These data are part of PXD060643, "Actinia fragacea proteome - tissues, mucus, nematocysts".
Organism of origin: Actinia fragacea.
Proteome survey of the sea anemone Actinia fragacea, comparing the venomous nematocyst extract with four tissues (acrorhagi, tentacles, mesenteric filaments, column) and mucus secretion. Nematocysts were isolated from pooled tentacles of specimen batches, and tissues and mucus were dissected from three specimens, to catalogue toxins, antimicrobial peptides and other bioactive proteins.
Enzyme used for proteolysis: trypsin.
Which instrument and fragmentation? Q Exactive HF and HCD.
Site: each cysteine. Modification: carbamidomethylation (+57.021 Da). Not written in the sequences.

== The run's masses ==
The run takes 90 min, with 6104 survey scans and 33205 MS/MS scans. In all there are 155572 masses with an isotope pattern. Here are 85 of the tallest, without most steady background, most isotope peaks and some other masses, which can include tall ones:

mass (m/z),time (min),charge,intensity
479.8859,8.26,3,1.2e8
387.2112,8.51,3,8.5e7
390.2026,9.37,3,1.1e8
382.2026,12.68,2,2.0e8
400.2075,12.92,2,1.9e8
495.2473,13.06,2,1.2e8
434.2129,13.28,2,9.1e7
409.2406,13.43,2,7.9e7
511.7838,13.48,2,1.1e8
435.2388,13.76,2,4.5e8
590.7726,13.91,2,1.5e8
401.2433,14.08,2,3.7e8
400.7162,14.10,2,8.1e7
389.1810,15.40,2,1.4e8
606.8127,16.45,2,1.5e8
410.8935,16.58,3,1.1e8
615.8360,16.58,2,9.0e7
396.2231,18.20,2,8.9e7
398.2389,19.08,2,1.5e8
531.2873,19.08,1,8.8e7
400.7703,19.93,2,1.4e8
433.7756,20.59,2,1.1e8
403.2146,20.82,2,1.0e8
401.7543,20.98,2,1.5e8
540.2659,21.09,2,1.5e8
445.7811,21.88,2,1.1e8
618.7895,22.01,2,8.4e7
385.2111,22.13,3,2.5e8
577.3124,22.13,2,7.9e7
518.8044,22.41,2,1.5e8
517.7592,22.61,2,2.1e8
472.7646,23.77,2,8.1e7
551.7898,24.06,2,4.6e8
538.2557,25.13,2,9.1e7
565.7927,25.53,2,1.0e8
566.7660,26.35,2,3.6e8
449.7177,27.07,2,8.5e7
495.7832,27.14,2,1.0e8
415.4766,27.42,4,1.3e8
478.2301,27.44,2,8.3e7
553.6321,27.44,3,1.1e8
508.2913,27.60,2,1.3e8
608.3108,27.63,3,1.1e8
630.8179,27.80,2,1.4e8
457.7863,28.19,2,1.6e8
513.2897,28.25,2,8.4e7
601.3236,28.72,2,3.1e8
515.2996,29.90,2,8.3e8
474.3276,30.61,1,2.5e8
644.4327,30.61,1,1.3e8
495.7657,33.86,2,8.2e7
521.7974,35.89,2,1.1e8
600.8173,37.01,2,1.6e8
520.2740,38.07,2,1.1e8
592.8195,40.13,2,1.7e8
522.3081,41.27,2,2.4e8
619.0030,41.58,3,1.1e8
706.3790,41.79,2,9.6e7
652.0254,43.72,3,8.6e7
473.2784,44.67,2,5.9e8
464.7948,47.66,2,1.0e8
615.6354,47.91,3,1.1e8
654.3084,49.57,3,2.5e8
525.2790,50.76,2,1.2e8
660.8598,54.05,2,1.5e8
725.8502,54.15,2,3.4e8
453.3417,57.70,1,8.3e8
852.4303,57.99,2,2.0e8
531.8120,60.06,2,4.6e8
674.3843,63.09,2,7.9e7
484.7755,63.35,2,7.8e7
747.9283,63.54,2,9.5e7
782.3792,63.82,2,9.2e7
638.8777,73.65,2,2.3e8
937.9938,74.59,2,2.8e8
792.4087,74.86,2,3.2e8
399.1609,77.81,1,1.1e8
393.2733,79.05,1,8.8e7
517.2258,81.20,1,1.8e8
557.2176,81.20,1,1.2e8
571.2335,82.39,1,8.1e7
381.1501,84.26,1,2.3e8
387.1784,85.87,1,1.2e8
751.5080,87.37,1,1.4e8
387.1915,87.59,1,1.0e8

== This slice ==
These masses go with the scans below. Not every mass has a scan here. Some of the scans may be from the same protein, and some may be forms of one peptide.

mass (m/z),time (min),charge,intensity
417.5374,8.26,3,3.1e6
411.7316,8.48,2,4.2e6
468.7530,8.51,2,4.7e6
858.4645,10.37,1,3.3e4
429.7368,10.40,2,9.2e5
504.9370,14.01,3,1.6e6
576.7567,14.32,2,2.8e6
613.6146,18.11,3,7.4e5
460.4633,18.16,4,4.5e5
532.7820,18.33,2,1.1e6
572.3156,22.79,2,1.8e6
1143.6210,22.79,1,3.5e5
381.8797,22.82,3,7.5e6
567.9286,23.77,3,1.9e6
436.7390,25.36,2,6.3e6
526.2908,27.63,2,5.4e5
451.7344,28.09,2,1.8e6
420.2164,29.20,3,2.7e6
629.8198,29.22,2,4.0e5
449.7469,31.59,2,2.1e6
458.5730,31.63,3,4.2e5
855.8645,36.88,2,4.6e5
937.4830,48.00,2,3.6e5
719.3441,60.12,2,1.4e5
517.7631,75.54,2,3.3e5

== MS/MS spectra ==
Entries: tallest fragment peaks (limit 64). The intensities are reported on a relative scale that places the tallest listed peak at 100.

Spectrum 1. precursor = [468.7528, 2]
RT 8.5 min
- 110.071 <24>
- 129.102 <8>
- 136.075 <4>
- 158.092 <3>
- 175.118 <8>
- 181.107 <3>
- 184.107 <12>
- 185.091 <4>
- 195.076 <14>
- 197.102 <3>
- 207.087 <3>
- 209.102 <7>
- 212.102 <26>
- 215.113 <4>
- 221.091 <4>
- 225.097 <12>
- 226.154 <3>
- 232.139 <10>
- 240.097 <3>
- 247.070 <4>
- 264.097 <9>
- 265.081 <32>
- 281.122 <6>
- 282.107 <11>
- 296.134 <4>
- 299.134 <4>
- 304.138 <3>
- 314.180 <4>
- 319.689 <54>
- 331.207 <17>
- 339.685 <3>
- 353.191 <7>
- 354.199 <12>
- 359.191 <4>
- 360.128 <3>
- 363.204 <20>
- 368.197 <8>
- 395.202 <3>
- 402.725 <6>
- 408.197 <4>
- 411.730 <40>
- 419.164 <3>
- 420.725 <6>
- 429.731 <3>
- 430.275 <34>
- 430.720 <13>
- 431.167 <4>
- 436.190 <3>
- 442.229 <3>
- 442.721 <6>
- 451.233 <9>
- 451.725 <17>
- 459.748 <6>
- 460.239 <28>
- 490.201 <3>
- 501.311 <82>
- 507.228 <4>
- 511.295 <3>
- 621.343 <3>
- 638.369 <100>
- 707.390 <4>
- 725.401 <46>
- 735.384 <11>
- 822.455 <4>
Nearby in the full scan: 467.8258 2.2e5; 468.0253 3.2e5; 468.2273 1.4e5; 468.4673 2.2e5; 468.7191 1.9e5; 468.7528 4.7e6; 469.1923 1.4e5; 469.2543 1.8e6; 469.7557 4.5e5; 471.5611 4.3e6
Fragment matches:
imm H: 110.071
y(1)-NH3: 158.092
y(1): 175.118
int HA-CO: 181.107
a(2): 184.107
int PS: 185.091
b(2)-NH3: 195.076
int SH-CO: 197.102
int SH-H2O: 207.087
int HA: 209.102
b(2): 212.102
y(2)-NH3: 215.113
int SH: 225.097
y(2): 232.139
b(3)-H2O: 281.122
b(3)-NH3: 282.107
int SHA: 296.134
b(3): 299.134
y(3)-NH3: 314.180
y(6)++: 319.689
y(3): 331.207
y(7)-H2O++: 354.199
y(7)++: 363.204
int SHAV: 395.202
y(8)-H2O++: 402.725
a(4): 408.197
y(8)++: 411.730
b(4)-NH3: 419.164
y(4): 430.275
b(4): 436.190
p-H2O++: 459.748
p-NH3++: 460.239
b(5)-NH3: 490.201
y(5): 501.311
b(5): 507.228
y(6)-NH3: 621.343
y(6): 638.369
y(7)-H2O: 707.390
y(7): 725.401
y(8): 822.455
Top hit: NPSHAVVGR
Certainty: near certain
From: Melanotransferrin-like (LOC116294813, A0A6P8HPN3, Actinia tenebrosa)

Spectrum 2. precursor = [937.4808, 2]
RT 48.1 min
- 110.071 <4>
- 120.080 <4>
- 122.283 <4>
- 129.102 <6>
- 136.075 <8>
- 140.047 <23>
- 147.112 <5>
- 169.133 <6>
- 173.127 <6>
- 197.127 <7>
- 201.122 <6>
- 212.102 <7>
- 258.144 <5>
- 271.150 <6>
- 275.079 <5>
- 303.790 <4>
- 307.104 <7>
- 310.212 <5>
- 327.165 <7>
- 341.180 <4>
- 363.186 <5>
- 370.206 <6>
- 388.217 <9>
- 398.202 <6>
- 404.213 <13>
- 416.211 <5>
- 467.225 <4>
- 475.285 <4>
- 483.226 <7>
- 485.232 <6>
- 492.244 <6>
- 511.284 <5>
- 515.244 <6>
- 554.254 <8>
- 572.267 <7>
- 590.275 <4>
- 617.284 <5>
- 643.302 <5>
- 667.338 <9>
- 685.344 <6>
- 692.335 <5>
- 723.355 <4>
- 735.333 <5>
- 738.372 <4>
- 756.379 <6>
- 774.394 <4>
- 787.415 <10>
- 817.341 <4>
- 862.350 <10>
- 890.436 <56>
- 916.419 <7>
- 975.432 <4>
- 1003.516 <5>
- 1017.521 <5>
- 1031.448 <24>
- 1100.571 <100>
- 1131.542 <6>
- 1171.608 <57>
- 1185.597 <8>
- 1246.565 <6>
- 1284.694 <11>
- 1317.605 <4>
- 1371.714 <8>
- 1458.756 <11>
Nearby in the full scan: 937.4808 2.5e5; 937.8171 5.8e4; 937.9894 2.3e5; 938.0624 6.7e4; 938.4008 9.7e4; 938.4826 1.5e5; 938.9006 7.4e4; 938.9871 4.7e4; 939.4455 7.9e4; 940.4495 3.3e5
Fragment matches:
y(1)-H2O: 129.102
y(1): 147.112
int LS-CO: 173.127
int LS: 201.122
b(3): 258.144
b(4)-H2O: 327.165
a(5): 388.217
b(5)-H2O: 398.202
b(5): 416.211
y(5): 475.285
b(6)-H2O: 485.232
b(7)-H2O: 572.267
b(7): 590.275
b(8)-H2O: 685.344
y(7): 692.335
b(9)-H2O: 756.379
b(9): 774.394
y(9): 890.436
y(10): 1003.516
y(11): 1100.571
y(12): 1171.608
y(13): 1284.694
y(14): 1371.714
y(15): 1458.756
Top hit: GLSSASSIAPLPTGCSAGLK
Certainty: very likely
From: Protein PRRC1-like (LOC116297465, A0A6P8HYT2, Actinia tenebrosa)

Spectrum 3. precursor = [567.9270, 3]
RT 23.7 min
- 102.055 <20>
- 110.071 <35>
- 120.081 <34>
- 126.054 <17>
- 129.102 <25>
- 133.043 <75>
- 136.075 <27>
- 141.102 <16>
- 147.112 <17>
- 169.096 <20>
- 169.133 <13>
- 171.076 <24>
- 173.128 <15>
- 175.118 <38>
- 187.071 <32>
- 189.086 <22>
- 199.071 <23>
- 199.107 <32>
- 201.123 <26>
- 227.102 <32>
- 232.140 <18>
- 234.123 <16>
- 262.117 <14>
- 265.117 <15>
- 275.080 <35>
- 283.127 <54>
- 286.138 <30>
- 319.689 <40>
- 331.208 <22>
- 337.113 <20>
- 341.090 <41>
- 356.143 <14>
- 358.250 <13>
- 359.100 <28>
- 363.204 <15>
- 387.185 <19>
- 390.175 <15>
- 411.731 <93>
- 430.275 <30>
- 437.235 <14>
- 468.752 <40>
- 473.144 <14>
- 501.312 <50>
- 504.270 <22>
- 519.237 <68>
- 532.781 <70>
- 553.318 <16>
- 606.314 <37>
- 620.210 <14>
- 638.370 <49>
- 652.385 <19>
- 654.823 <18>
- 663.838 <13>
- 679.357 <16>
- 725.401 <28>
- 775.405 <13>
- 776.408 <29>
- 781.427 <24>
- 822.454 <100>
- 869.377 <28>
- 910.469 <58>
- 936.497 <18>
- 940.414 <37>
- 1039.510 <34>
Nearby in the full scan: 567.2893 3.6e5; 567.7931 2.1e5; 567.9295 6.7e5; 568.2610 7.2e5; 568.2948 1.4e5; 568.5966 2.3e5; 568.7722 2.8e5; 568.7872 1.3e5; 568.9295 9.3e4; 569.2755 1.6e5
Against scan 1, this peptide measures about 765.27 Da heavier. The peaks in common include scan 1's y(4), y(5), y(6), y(6)++, y(7), y(7)++, y(8) and y(8)++.
Fragment matches:
a(1): 102.055
imm H: 110.071
imm F: 120.081
imm C(cam): 133.043
y(1): 175.118
a(2): 189.086
b(2)-H2O: 199.071
y(2): 232.140
int NF-CO: 234.123
int NF: 262.117
int CN: 275.080
y(6)++: 319.689
y(3): 331.208
b(3)-H2O: 359.100
y(7)++: 363.204
int NFGA: 390.175
y(8)++: 411.731
y(4): 430.275
y(9)++: 468.752
b(4)-H2O: 473.144
y(5): 501.312
y(10)++: 504.270
y(11)++: 532.781
y(12)++: 606.314
b(5)-H2O: 620.210
y(6): 638.370
y(13)-NH3++: 654.823
y(7): 725.401
y(8): 822.454
y(9): 936.497
Top hit: ESCNFGANPSHAVVGR
Certainty: near certain
From: Melanotransferrin-like (LOC116294813, A0A6P8HPN3, Actinia tenebrosa)

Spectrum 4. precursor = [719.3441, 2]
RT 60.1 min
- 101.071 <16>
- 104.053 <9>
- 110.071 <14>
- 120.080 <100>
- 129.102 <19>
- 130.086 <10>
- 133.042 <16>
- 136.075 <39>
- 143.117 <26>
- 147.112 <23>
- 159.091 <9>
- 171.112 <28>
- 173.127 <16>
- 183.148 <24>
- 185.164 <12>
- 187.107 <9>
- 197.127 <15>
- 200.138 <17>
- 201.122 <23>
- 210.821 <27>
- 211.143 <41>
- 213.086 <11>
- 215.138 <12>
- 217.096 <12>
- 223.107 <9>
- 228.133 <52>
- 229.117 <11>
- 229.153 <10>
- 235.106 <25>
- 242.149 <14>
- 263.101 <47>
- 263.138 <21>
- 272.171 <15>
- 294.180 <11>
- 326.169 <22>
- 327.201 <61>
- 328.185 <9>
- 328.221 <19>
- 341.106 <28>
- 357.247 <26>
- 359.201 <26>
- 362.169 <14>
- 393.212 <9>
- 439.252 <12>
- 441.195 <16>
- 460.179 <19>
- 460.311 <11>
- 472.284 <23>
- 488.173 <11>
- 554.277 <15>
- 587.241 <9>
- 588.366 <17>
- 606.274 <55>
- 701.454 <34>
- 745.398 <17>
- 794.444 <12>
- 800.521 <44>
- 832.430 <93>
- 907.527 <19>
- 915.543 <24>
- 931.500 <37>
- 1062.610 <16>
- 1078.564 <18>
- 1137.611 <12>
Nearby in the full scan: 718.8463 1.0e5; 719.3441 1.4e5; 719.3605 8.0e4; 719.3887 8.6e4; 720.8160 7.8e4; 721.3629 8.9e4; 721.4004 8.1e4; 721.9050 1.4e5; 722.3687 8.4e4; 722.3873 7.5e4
Fragment matches:
imm F: 120.080
imm C(cam): 133.042
y(2): 272.171
b(4)-H2O: 341.106
y(3): 359.201
int DFV: 362.169
y(4): 472.284
b(5)-H2O: 488.173
b(6)-H2O: 587.241
y(6): 745.398
y(7): 832.430
y(8): 931.500
y(9): 1078.564
Top hit: EGGDFVSCILSPR with an M+1 precursor
Certainty: near certain
From: WD40 repeat-containing protein SMU1 (LOC116307026, A0A6P8J0N8, Actinia tenebrosa)

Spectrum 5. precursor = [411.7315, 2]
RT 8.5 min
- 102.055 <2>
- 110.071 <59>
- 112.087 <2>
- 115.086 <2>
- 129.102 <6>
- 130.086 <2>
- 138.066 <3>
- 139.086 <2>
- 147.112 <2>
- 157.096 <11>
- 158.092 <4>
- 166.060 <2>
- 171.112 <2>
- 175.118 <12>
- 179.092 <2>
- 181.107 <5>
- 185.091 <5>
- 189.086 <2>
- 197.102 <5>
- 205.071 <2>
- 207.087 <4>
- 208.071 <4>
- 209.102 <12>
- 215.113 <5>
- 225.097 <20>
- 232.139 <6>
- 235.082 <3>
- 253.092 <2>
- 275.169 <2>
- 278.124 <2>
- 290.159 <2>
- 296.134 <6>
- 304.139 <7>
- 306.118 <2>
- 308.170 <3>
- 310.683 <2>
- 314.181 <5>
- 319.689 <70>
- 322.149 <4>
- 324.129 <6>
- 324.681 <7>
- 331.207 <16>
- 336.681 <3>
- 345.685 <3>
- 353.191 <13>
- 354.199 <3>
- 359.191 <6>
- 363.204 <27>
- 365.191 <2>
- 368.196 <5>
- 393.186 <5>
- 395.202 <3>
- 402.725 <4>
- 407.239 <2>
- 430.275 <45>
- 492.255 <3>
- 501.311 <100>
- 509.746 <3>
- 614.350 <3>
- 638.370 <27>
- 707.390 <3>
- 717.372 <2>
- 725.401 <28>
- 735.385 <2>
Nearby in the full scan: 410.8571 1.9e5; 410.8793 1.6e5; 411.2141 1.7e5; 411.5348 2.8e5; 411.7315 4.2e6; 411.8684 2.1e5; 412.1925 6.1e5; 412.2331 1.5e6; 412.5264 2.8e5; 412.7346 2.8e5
Compared with scan 1, the neutral mass is about 114.04 Da lighter. The two peak together, so the shorter may have broken off the longer in the ion source. Shared peaks include scan 1's y(2), y(3), y(4), y(5), y(6), y(6)++, y(7) and y(7)++. Moved by the same mass: scan 1's b(3) to 185.091 (b(2) here), b(4) to 322.149 (b(3) here), b(5) to 393.186 (b(4) here).
Fragment matches:
imm H: 110.071
imm R-NH3: 112.087
a(2): 157.096
y(1)-NH3: 158.092
int AV: 171.112
y(1): 175.118
int HA-CO: 181.107
b(2): 185.091
int SH-CO: 197.102
int SH-H2O: 207.087
int HA: 209.102
y(2)-NH3: 215.113
int SH: 225.097
y(2): 232.139
int SHA-H2O: 278.124
int SHA: 296.134
b(3)-H2O: 304.139
int HAV: 308.170
y(3)-NH3: 314.181
y(6)++: 319.689
b(3): 322.149
y(3): 331.207
y(7)-H2O++: 354.199
y(7)++: 363.204
a(4): 365.191
b(4): 393.186
int SHAV: 395.202
p-H2O++: 402.725
int HAVV: 407.239
y(4): 430.275
b(5): 492.255
y(5): 501.311
y(6): 638.370
y(7)-H2O: 707.390
y(7): 725.401
Top hit: PSHAVVGR
Certainty: near certain
From: Melanotransferrin-like (LOC116294813, A0A6P8HPN3, Actinia tenebrosa)

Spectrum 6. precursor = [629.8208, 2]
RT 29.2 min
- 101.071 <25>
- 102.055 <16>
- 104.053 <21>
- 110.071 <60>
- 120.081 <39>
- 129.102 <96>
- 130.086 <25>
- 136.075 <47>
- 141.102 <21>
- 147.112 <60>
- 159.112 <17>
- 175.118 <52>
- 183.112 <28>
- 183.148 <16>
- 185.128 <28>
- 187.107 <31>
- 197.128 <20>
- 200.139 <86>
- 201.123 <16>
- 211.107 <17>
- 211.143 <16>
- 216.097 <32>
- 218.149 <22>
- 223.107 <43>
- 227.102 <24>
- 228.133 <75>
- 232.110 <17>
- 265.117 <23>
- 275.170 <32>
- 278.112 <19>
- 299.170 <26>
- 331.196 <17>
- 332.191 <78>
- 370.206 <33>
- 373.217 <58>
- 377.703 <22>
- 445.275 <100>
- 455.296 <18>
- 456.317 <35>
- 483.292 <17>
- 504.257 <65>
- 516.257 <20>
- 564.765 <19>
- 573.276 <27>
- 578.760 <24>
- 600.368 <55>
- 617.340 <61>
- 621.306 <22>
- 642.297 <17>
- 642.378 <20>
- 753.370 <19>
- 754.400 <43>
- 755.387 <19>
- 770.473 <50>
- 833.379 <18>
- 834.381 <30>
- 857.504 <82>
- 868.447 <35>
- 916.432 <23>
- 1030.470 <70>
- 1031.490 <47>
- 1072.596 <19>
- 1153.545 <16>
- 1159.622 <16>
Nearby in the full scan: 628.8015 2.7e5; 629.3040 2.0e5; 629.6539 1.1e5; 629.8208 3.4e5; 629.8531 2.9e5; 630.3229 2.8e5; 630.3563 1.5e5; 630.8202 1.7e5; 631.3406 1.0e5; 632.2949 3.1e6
Fragment matches:
imm M: 104.053
imm H: 110.071
imm Y: 136.075
y(1): 175.118
a(2): 200.139
b(2)-NH3: 211.107
b(2): 228.133
y(3): 373.217
y(6)++: 377.703
y(4): 504.257
y(8)++: 516.257
y(9)-NH3++: 564.765
y(9)++: 573.276
y(5): 617.340
p-NH3++: 621.306
b(5): 642.297
y(6): 754.400
b(6): 755.387
y(7): 868.447
Top hit: INYNHLMPTR
Certainty: near certain
From: 60S ribosomal protein L27 (LOC116301138, A0A6P8IGQ3, Actinia tenebrosa)

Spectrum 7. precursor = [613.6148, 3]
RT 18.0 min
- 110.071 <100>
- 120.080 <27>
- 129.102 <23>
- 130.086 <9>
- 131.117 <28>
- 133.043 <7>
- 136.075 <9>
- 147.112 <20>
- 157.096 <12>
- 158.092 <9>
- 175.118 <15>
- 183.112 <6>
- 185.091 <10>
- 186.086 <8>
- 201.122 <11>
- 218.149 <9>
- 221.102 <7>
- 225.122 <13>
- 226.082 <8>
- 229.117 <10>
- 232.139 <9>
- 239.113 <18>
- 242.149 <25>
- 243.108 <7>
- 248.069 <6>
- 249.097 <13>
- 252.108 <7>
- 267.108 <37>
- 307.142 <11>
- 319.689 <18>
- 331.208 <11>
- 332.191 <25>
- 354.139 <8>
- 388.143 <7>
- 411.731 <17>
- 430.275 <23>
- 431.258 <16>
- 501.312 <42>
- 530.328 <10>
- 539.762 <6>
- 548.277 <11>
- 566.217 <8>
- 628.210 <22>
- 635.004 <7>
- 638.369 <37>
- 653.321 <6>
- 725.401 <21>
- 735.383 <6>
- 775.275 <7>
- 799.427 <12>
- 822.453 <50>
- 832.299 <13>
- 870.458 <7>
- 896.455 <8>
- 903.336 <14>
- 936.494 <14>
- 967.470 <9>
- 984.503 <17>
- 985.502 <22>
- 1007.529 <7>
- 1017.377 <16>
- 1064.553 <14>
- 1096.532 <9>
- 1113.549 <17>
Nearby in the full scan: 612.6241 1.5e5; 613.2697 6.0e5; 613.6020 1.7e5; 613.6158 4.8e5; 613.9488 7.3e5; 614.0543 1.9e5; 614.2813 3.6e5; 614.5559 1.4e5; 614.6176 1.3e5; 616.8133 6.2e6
Against scan 3, the neutral mass is about 137.06 Da heavier. Recurring here: scan 3's y(4), y(5), y(6), y(6)++, y(7), y(8), y(8)++ and y(9).
Fragment matches:
imm H: 110.071
imm F: 120.080
int VG-CO: 129.102
imm C(cam): 133.043
int VG: 157.096
y(1)-NH3: 158.092
y(1): 175.118
int PS: 185.091
int AN: 186.086
y(2): 232.139
a(2): 239.113
int GAN: 243.108
int SC: 248.069
b(2)-H2O: 249.097
b(2): 267.108
y(6)++: 319.689
y(3): 331.208
b(3): 354.139
b(6)++: 388.143
y(8)++: 411.731
y(4): 430.275
y(5): 501.312
b(5): 628.210
y(6): 638.369
y(7): 725.401
b(6): 775.275
y(8): 822.453
b(7): 832.299
b(8): 903.336
y(9): 936.494
y(10): 1007.529
b(9): 1017.377
y(11): 1064.553
Top hit: HESCNFGANPSHAVVGR
Certainty: near certain
From: Melanotransferrin-like (LOC116294813, A0A6P8HPN3, Actinia tenebrosa)

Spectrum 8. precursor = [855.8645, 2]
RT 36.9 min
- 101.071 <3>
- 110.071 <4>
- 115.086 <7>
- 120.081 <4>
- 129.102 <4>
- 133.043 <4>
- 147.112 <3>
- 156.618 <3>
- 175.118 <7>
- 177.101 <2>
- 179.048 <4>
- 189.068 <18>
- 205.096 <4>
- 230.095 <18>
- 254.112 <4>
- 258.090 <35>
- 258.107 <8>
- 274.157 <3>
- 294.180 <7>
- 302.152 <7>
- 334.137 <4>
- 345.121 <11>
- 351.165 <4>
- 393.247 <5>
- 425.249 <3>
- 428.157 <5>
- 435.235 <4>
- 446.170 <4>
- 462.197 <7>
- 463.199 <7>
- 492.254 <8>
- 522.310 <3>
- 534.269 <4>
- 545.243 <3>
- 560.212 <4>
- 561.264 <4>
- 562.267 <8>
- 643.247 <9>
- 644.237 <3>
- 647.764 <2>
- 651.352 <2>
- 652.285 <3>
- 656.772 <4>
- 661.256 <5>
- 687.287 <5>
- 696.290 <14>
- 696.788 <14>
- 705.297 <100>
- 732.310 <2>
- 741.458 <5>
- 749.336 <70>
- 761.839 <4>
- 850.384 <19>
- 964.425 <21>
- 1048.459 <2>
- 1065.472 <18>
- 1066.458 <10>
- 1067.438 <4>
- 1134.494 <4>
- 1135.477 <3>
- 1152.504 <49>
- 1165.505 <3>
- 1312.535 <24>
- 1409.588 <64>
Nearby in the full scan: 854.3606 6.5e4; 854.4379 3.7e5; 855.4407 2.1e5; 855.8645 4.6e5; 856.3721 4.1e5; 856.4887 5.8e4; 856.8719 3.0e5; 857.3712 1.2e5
Fragment matches:
imm C(cam): 133.043
y(1): 175.118
b(2): 189.068
int PC-CO: 230.095
int PC: 258.090
a(3): 274.157
b(3): 302.152
int PCS: 345.121
y(3): 435.235
int PCST: 446.170
y(4): 492.254
int PCSTN: 560.212
y(11)-H2O++: 647.764
y(5): 652.285
y(11)++: 656.772
int PCSTNT: 661.256
y(12)-H2O++: 696.290
y(12)-NH3++: 696.788
y(12)++: 705.297
y(6)-NH3: 732.310
y(6): 749.336
y(13)++: 761.839
y(7): 850.384
y(8): 964.425
y(9): 1065.472
y(10)-H2O: 1134.494
y(10)-NH3: 1135.477
y(10): 1152.504
y(11): 1312.535
y(12): 1409.588
Top hit: MGIPCSTNTPCGPYR
Certainty: very likely
From: Uncharacterized protein LOC116297541 (LOC116297541, A0A6P8I287, Actinia tenebrosa)

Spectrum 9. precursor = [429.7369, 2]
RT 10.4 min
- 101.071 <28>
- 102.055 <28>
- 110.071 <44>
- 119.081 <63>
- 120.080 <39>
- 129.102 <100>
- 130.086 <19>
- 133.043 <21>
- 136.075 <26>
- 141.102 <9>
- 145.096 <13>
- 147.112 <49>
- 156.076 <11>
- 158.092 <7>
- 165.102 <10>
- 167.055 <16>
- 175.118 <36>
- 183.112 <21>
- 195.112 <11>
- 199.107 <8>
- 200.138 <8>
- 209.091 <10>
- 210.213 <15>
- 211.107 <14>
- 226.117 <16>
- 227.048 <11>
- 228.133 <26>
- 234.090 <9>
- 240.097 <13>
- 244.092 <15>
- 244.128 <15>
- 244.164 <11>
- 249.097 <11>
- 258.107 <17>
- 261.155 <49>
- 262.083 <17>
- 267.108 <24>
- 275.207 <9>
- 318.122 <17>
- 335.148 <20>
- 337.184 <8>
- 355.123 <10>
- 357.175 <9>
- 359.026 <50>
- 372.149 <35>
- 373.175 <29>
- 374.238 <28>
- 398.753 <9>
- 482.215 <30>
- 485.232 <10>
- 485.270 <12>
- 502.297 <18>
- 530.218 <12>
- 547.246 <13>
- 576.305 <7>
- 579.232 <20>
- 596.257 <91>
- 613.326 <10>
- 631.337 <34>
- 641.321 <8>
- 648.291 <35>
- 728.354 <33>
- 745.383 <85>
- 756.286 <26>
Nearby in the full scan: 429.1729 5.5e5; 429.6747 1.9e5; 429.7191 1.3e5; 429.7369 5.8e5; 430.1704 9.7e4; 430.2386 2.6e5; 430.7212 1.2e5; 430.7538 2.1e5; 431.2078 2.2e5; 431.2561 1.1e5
Fragment matches:
imm Q: 101.071
imm E: 102.055
y(1)-H2O: 129.102
y(1)-NH3: 130.086
y(1): 147.112
a(2): 200.138
b(2)-NH3: 211.107
b(2): 228.133
y(2)-NH3: 244.128
y(2): 261.155
b(3): 357.175
int NEQ: 372.149
y(3): 374.238
b(4): 485.232
y(4)-NH3: 485.270
y(4): 502.297
y(5)-H2O: 613.326
y(5): 631.337
y(6)-NH3: 728.354
y(6): 745.383
Top hit: INEQINK
Certainty: near certain
From: Ferritin (LOC116295308, A0A6P8I269, Actinia tenebrosa)

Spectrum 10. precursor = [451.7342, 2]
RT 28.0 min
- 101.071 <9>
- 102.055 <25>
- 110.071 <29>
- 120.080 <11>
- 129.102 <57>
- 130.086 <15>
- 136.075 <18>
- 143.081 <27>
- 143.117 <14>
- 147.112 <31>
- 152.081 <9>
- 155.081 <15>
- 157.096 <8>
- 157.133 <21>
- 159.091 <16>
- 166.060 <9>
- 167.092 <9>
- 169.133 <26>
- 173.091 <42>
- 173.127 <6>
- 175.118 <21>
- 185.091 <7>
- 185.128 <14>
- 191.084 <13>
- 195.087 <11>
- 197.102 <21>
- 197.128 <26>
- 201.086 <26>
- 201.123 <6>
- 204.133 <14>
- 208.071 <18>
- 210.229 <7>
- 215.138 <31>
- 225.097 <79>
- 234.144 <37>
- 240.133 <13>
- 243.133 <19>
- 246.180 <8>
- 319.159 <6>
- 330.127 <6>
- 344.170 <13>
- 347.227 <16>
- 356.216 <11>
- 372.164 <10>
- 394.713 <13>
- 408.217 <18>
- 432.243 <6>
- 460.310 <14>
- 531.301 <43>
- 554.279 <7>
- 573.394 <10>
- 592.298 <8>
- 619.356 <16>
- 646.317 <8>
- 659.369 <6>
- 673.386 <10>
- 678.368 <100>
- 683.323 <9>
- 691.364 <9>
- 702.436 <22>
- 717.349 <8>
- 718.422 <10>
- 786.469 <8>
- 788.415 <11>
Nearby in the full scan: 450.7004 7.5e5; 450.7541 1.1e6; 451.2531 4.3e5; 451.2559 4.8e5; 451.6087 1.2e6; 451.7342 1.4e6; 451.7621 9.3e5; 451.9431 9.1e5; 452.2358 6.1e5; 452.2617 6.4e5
Fragment matches:
imm H: 110.071
imm F: 120.080
imm W: 159.091
y(1): 175.118
a(2): 197.102
b(2): 225.097
a(3): 344.170
b(3): 372.164
y(6)++: 408.217
y(4): 531.301
y(5): 678.368
Top hit: SHFGIWR
Certainty: very likely
From: Uncharacterized protein LOC116297541 (LOC116297541, A0A6P8I287, Actinia tenebrosa)

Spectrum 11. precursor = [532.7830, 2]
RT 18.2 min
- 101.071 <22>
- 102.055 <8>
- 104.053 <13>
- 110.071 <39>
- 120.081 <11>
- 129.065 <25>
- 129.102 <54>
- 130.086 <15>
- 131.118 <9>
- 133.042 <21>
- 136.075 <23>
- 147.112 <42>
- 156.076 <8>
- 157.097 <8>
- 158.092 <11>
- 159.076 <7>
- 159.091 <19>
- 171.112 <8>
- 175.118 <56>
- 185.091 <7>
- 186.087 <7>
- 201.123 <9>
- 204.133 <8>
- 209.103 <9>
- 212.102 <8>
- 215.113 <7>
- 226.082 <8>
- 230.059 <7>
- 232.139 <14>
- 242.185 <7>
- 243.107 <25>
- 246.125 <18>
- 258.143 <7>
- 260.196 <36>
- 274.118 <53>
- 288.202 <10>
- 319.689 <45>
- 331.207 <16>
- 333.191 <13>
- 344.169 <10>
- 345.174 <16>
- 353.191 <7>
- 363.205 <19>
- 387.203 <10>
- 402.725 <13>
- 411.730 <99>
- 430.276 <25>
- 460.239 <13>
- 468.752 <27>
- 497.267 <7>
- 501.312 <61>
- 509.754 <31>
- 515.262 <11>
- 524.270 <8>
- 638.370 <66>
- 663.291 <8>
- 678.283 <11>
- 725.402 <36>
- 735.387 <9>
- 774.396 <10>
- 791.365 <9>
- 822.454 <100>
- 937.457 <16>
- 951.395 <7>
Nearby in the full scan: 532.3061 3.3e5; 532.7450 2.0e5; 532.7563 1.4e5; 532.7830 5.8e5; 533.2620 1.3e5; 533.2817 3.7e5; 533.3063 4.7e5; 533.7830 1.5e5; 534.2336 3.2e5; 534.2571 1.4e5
Compared with scan 1, this peptide measures about 128.06 Da heavier. Shared peaks include that scan's y(4), y(5), y(6), y(6)++, y(7), y(7)++, y(8) and y(8)++.
Fragment matches:
a(2): 101.071
imm H: 110.071
b(2): 129.065
int VG-CO: 129.102
int VG: 157.097
y(1)-NH3: 158.092
int AV: 171.112
y(1): 175.118
int PS: 185.091
int AN: 186.087
int HA: 209.103
int NP: 212.102
a(3): 215.113
b(3)-NH3: 226.082
y(2): 232.139
b(3): 243.107
b(6)-NH3++: 274.118
y(6)++: 319.689
y(3): 331.207
y(7)++: 363.205
y(8)-H2O++: 402.725
y(8)++: 411.730
y(4): 430.276
y(9)-NH3++: 460.239
y(9)++: 468.752
y(5): 501.312
p-NH3++: 524.270
y(6): 638.370
y(7): 725.402
y(8): 822.454
Top hit: GANPSHAVVGR
Certainty: near certain
From: Melanotransferrin-like (LOC116294813, A0A6P8HPN3, Actinia tenebrosa)

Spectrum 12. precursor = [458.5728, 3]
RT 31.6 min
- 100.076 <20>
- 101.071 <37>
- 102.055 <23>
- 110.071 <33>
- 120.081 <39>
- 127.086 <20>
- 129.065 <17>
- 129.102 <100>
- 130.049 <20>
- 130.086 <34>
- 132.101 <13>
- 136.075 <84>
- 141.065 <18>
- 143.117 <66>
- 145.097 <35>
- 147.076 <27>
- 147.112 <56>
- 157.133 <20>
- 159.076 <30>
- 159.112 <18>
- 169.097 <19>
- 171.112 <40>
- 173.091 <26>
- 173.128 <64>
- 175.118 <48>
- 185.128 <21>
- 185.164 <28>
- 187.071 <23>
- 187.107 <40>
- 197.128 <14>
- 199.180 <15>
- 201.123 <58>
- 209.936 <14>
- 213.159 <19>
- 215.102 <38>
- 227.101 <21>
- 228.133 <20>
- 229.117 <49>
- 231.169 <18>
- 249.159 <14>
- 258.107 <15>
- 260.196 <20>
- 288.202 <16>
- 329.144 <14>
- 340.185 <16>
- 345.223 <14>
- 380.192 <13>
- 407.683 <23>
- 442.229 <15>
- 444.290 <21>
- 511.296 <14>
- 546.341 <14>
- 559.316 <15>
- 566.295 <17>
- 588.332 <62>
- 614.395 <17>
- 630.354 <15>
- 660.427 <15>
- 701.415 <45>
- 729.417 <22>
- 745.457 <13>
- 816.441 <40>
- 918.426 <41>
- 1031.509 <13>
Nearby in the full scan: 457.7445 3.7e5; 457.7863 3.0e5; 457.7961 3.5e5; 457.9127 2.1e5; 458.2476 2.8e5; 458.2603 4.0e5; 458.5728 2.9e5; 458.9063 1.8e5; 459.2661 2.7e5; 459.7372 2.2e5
Fragment matches:
imm E: 102.055
imm H: 110.071
y(1)-H2O: 129.102
y(1)-NH3: 130.086
imm Y: 136.075
a(2): 145.097
y(1): 147.112
b(2): 173.091
y(2): 260.196
y(4): 511.296
y(7): 918.426
y(8): 1031.509
Top hit: ATGLIDEYHNIK
Certainty: very likely
From: Eukaryotic translation initiation factor 4 gamma 2 (LOC116289948, A0A6P8HAW6, Actinia tenebrosa)

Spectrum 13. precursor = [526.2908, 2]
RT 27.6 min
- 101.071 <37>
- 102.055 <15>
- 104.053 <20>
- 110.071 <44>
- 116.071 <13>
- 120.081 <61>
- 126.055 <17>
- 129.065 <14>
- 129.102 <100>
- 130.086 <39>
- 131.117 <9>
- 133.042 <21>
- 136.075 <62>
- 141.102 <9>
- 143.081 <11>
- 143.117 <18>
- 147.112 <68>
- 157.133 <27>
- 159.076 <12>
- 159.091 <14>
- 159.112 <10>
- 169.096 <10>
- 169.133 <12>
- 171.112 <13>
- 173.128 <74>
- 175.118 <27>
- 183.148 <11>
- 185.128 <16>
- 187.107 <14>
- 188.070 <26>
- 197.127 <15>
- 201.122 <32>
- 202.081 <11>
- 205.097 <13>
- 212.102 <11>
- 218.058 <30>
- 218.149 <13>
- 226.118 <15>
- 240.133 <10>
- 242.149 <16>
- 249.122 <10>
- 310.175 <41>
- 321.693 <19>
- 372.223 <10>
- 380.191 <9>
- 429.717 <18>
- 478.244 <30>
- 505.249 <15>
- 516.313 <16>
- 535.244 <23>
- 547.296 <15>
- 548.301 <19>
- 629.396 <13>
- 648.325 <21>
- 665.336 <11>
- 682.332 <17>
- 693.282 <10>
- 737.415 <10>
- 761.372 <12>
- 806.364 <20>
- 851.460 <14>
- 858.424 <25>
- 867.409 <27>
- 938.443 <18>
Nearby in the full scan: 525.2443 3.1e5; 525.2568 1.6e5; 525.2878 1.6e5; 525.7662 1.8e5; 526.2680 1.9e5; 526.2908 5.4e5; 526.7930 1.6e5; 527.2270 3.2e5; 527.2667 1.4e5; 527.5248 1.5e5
Fragment matches:
y(1)-H2O: 129.102
y(1)-NH3: 130.086
imm Y: 136.075
y(1): 147.112
a(2): 173.128
b(2): 201.122
y(6): 737.415
y(7): 851.460
Top hit: LSNYVNTLK
Certainty: toss-up
From: Ferritin (LOC116295308, A0A6P8I269, Actinia tenebrosa), if the peptide is right

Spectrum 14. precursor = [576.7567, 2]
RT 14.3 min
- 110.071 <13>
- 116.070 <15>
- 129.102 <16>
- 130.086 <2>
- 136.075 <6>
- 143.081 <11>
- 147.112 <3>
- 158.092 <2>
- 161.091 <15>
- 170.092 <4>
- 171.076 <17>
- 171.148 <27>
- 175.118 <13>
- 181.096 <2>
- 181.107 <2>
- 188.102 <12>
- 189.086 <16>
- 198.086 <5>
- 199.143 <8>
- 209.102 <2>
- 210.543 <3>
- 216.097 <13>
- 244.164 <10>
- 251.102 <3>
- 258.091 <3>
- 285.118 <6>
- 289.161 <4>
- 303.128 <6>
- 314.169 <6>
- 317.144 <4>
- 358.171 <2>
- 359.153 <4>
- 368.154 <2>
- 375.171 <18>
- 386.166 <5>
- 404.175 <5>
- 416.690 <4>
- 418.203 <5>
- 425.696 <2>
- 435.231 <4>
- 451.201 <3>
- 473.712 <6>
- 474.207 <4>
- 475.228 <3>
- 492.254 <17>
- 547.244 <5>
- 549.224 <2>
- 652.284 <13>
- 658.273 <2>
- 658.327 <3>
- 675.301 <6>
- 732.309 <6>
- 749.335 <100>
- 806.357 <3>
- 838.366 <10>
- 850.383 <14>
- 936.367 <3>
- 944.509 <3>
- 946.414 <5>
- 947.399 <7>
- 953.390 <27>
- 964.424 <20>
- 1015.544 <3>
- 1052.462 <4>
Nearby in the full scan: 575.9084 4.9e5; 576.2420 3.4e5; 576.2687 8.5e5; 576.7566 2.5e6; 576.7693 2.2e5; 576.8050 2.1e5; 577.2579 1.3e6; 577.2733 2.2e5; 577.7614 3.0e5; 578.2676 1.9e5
Against scan 8, this peptide measures about 558.22 Da lighter. The peaks in common include that scan's y(1), y(3), y(4), y(5), y(6), y(7) and y(8).
Fragment matches:
imm Y: 136.075
y(1)-NH3: 158.092
a(2): 161.091
b(2)-H2O: 171.076
y(1): 175.118
int TN-CO: 188.102
b(2): 189.086
int TN-H2O: 198.086
int TN: 216.097
int PC: 258.091
b(3)-H2O: 285.118
b(3): 303.128
int TNT: 317.144
y(6)++: 375.171
b(4)-H2O: 386.166
b(4): 404.175
y(7)-H2O++: 416.690
y(3)-NH3: 418.203
y(7)++: 425.696
y(3): 435.231
y(8)-H2O++: 473.712
y(8)-NH3++: 474.207
y(4)-NH3: 475.228
y(4): 492.254
y(5): 652.284
y(6)-NH3: 732.309
y(6): 749.335
y(7): 850.383
y(8)-H2O: 946.414
y(8)-NH3: 947.399
y(8): 964.424
Top hit: STNTPCGPYR
Certainty: near certain
From: Uncharacterized protein LOC116297541 (LOC116297541, A0A6P8I287, Actinia tenebrosa)

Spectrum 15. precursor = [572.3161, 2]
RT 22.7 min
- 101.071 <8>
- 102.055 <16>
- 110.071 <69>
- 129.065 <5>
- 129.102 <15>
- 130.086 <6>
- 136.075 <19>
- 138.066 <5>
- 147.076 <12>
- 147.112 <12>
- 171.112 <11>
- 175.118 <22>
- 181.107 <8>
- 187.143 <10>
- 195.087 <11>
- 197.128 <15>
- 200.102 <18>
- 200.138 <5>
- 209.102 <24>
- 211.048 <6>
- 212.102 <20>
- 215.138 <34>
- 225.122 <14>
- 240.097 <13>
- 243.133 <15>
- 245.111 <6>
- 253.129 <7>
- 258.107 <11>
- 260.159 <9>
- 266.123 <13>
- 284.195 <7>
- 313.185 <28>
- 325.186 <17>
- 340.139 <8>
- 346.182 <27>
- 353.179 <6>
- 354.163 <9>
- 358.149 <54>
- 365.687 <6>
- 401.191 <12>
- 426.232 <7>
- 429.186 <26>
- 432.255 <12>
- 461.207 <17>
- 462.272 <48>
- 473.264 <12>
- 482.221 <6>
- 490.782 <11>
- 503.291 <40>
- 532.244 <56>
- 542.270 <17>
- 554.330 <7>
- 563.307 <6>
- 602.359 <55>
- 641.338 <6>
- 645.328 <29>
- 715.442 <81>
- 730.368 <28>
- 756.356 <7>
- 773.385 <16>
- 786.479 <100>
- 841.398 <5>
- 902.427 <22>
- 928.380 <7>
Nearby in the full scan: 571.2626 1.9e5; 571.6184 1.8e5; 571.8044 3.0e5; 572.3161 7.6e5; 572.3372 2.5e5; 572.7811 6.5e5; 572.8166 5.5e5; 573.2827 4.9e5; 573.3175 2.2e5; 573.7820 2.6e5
Fragment matches:
int AG-CO: 101.071
imm H: 110.071
int AG: 129.065
imm Y: 136.075
int VA: 171.112
y(1): 175.118
int HA-CO: 181.107
int GH: 195.087
int HA: 209.102
int GHA: 266.123
int ALV: 284.195
b(3)-H2O: 340.139
b(3): 358.149
a(4): 401.191
b(4): 429.186
y(4): 432.255
y(9)++: 462.272
y(10)++: 490.782
y(5): 503.291
b(5): 542.270
p-H2O++: 563.307
y(6): 602.359
b(6): 641.338
y(7): 715.442
y(8): 786.479
Top hit: YGHALVAGISR
Certainty: near certain
From: 60S ribosomal protein L27 (LOC116301138, A0A6P8IGQ3, Actinia tenebrosa)

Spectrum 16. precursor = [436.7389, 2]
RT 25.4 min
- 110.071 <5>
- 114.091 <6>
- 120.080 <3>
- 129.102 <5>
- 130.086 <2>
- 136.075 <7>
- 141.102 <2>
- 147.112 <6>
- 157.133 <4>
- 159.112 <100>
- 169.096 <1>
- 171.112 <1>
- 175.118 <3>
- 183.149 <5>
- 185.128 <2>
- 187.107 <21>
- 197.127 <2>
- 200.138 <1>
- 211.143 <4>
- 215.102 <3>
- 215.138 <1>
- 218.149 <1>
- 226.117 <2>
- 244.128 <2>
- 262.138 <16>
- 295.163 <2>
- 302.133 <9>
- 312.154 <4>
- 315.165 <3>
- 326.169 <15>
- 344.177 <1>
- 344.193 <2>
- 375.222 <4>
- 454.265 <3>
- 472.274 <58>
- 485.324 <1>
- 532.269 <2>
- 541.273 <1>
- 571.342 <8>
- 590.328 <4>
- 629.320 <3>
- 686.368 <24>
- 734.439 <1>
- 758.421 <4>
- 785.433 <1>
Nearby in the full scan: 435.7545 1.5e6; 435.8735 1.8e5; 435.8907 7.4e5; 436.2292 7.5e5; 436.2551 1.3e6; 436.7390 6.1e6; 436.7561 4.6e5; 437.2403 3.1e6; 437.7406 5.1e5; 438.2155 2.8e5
Fragment matches:
y(1)-H2O: 129.102
y(1)-NH3: 130.086
y(1): 147.112
a(2): 159.112
b(2)-H2O: 169.096
int PL-CO: 183.149
b(2): 187.107
int VP: 197.127
int PL: 211.143
int VD: 215.102
y(2)-H2O: 244.128
y(2): 262.138
b(3): 302.133
int DVP: 312.154
int PLD: 326.169
y(3): 375.222
y(4)-H2O: 454.265
y(4): 472.274
y(5): 571.342
y(6): 686.368
y(7): 785.433
Top hit: SVDVPLDK
Certainty: near certain
From: 60S ribosomal protein L27 (LOC116301138, A0A6P8IGQ3, Actinia tenebrosa)

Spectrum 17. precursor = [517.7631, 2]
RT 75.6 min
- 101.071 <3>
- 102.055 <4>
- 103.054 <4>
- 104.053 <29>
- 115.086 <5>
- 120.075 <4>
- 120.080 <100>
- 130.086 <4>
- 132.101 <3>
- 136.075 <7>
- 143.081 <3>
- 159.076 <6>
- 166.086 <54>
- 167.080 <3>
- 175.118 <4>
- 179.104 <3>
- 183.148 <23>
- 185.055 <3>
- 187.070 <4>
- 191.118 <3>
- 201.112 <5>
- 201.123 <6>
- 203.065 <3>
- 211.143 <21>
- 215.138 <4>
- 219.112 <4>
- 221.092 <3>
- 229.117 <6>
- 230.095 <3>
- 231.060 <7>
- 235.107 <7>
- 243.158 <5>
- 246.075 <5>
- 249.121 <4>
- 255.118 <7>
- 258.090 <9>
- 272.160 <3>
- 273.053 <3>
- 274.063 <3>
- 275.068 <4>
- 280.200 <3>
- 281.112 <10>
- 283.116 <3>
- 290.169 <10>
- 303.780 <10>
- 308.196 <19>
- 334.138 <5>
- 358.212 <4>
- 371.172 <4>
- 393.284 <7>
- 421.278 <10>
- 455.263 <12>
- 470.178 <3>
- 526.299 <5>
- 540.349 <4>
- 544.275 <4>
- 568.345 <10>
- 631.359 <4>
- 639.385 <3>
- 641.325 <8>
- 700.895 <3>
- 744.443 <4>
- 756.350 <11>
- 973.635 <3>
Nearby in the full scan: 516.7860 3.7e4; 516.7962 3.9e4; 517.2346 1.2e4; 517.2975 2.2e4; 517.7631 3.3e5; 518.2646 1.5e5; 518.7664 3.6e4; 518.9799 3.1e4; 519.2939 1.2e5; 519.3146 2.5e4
Fragment matches:
imm F: 120.080
int AD-CO: 159.076
y(1): 166.086
a(2): 183.148
int AD: 187.070
int FA-CO: 191.118
int DD-CO: 203.065
b(2): 211.143
int FA: 219.112
int DD: 231.060
a(3): 280.200
y(2): 281.112
b(3): 308.196
int FAD: 334.138
int PIF: 358.212
a(4): 393.284
b(4): 421.278
int PPIF: 455.263
int PPIFA: 526.299
a(5): 540.349
int PIFAD: 544.275
b(5): 568.345
b(6): 639.385
int PPIFAD: 641.325
Top hit: LPPIFADDF
Certainty: near certain
From: Uncharacterized protein LOC116297541 (LOC116297541, A0A6P8I287, Actinia tenebrosa)

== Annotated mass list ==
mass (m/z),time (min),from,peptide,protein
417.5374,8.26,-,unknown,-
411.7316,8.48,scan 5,PSHAVVGR,Melanotransferrin-like (A0A6P8HPN3)
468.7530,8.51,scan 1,NPSHAVVGR,Melanotransferrin-like (A0A6P8HPN3)
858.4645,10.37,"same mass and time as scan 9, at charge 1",INEQINK,Ferritin (A0A6P8I269)
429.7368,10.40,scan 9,INEQINK,Ferritin (A0A6P8I269)
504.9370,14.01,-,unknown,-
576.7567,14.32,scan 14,STNTPCGPYR,Uncharacterized protein LOC116297541 (A0A6P8I287)
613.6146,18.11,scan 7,HESCNFGANPSHAVVGR,Melanotransferrin-like (A0A6P8HPN3)
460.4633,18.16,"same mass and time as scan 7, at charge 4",HESCNFGANPSHAVVGR,Melanotransferrin-like (A0A6P8HPN3)
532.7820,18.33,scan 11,GANPSHAVVGR,Melanotransferrin-like (A0A6P8HPN3)
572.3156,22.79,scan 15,YGHALVAGISR,60S ribosomal protein L27 (A0A6P8IGQ3)
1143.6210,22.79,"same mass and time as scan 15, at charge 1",YGHALVAGISR,60S ribosomal protein L27 (A0A6P8IGQ3)
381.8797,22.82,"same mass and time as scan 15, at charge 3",YGHALVAGISR,60S ribosomal protein L27 (A0A6P8IGQ3)
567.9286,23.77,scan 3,ESCNFGANPSHAVVGR,Melanotransferrin-like (A0A6P8HPN3)
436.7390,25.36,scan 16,SVDVPLDK,60S ribosomal protein L27 (A0A6P8IGQ3)
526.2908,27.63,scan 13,LSNYVNTLK (only a guess),"Ferritin (A0A6P8I269), if the peptide is right"
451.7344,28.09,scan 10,SHFGIWR,Uncharacterized protein LOC116297541 (A0A6P8I287)
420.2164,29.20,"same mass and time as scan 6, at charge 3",INYNHLMPTR,60S ribosomal protein L27 (A0A6P8IGQ3)
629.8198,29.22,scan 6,INYNHLMPTR,60S ribosomal protein L27 (A0A6P8IGQ3)
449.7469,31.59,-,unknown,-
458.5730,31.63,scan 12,ATGLIDEYHNIK,Eukaryotic translation initiation factor 4 gamma 2 (A0A6P8HAW6)
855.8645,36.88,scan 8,MGIPCSTNTPCGPYR,Uncharacterized protein LOC116297541 (A0A6P8I287)
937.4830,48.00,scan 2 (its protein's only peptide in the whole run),GLSSASSIAPLPTGCSAGLK,Protein PRRC1-like (A0A6P8HYT2) (rests on one peptide)
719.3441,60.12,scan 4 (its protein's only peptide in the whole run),EGGDFVSCILSPR with an M+1 precursor,WD40 repeat-containing protein SMU1 (A0A6P8J0N8) (rests on one peptide)
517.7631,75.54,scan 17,LPPIFADDF,Uncharacterized protein LOC116297541 (A0A6P8I287)

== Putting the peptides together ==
- Scans 1, 3, 5, 7 and 11: 5 peptides of Melanotransferrin-like (LOC116294813, A0A6P8HPN3, Actinia tenebrosa). These scans cover residues 50-66 of its 174 residues.
- Scans 6, 15 and 16: 3 peptides of 60S ribosomal protein L27 (LOC116301138, A0A6P8IGQ3, Actinia tenebrosa). These scans cover residues 38-48, 75-84 and 86-93 of its 136 residues.
- Scans 8, 10, 14 and 17: 4 peptides of Uncharacterized protein LOC116297541 (LOC116297541, A0A6P8I287, Actinia tenebrosa). These scans cover residues 69-92 and 113-119 of its 287 residues.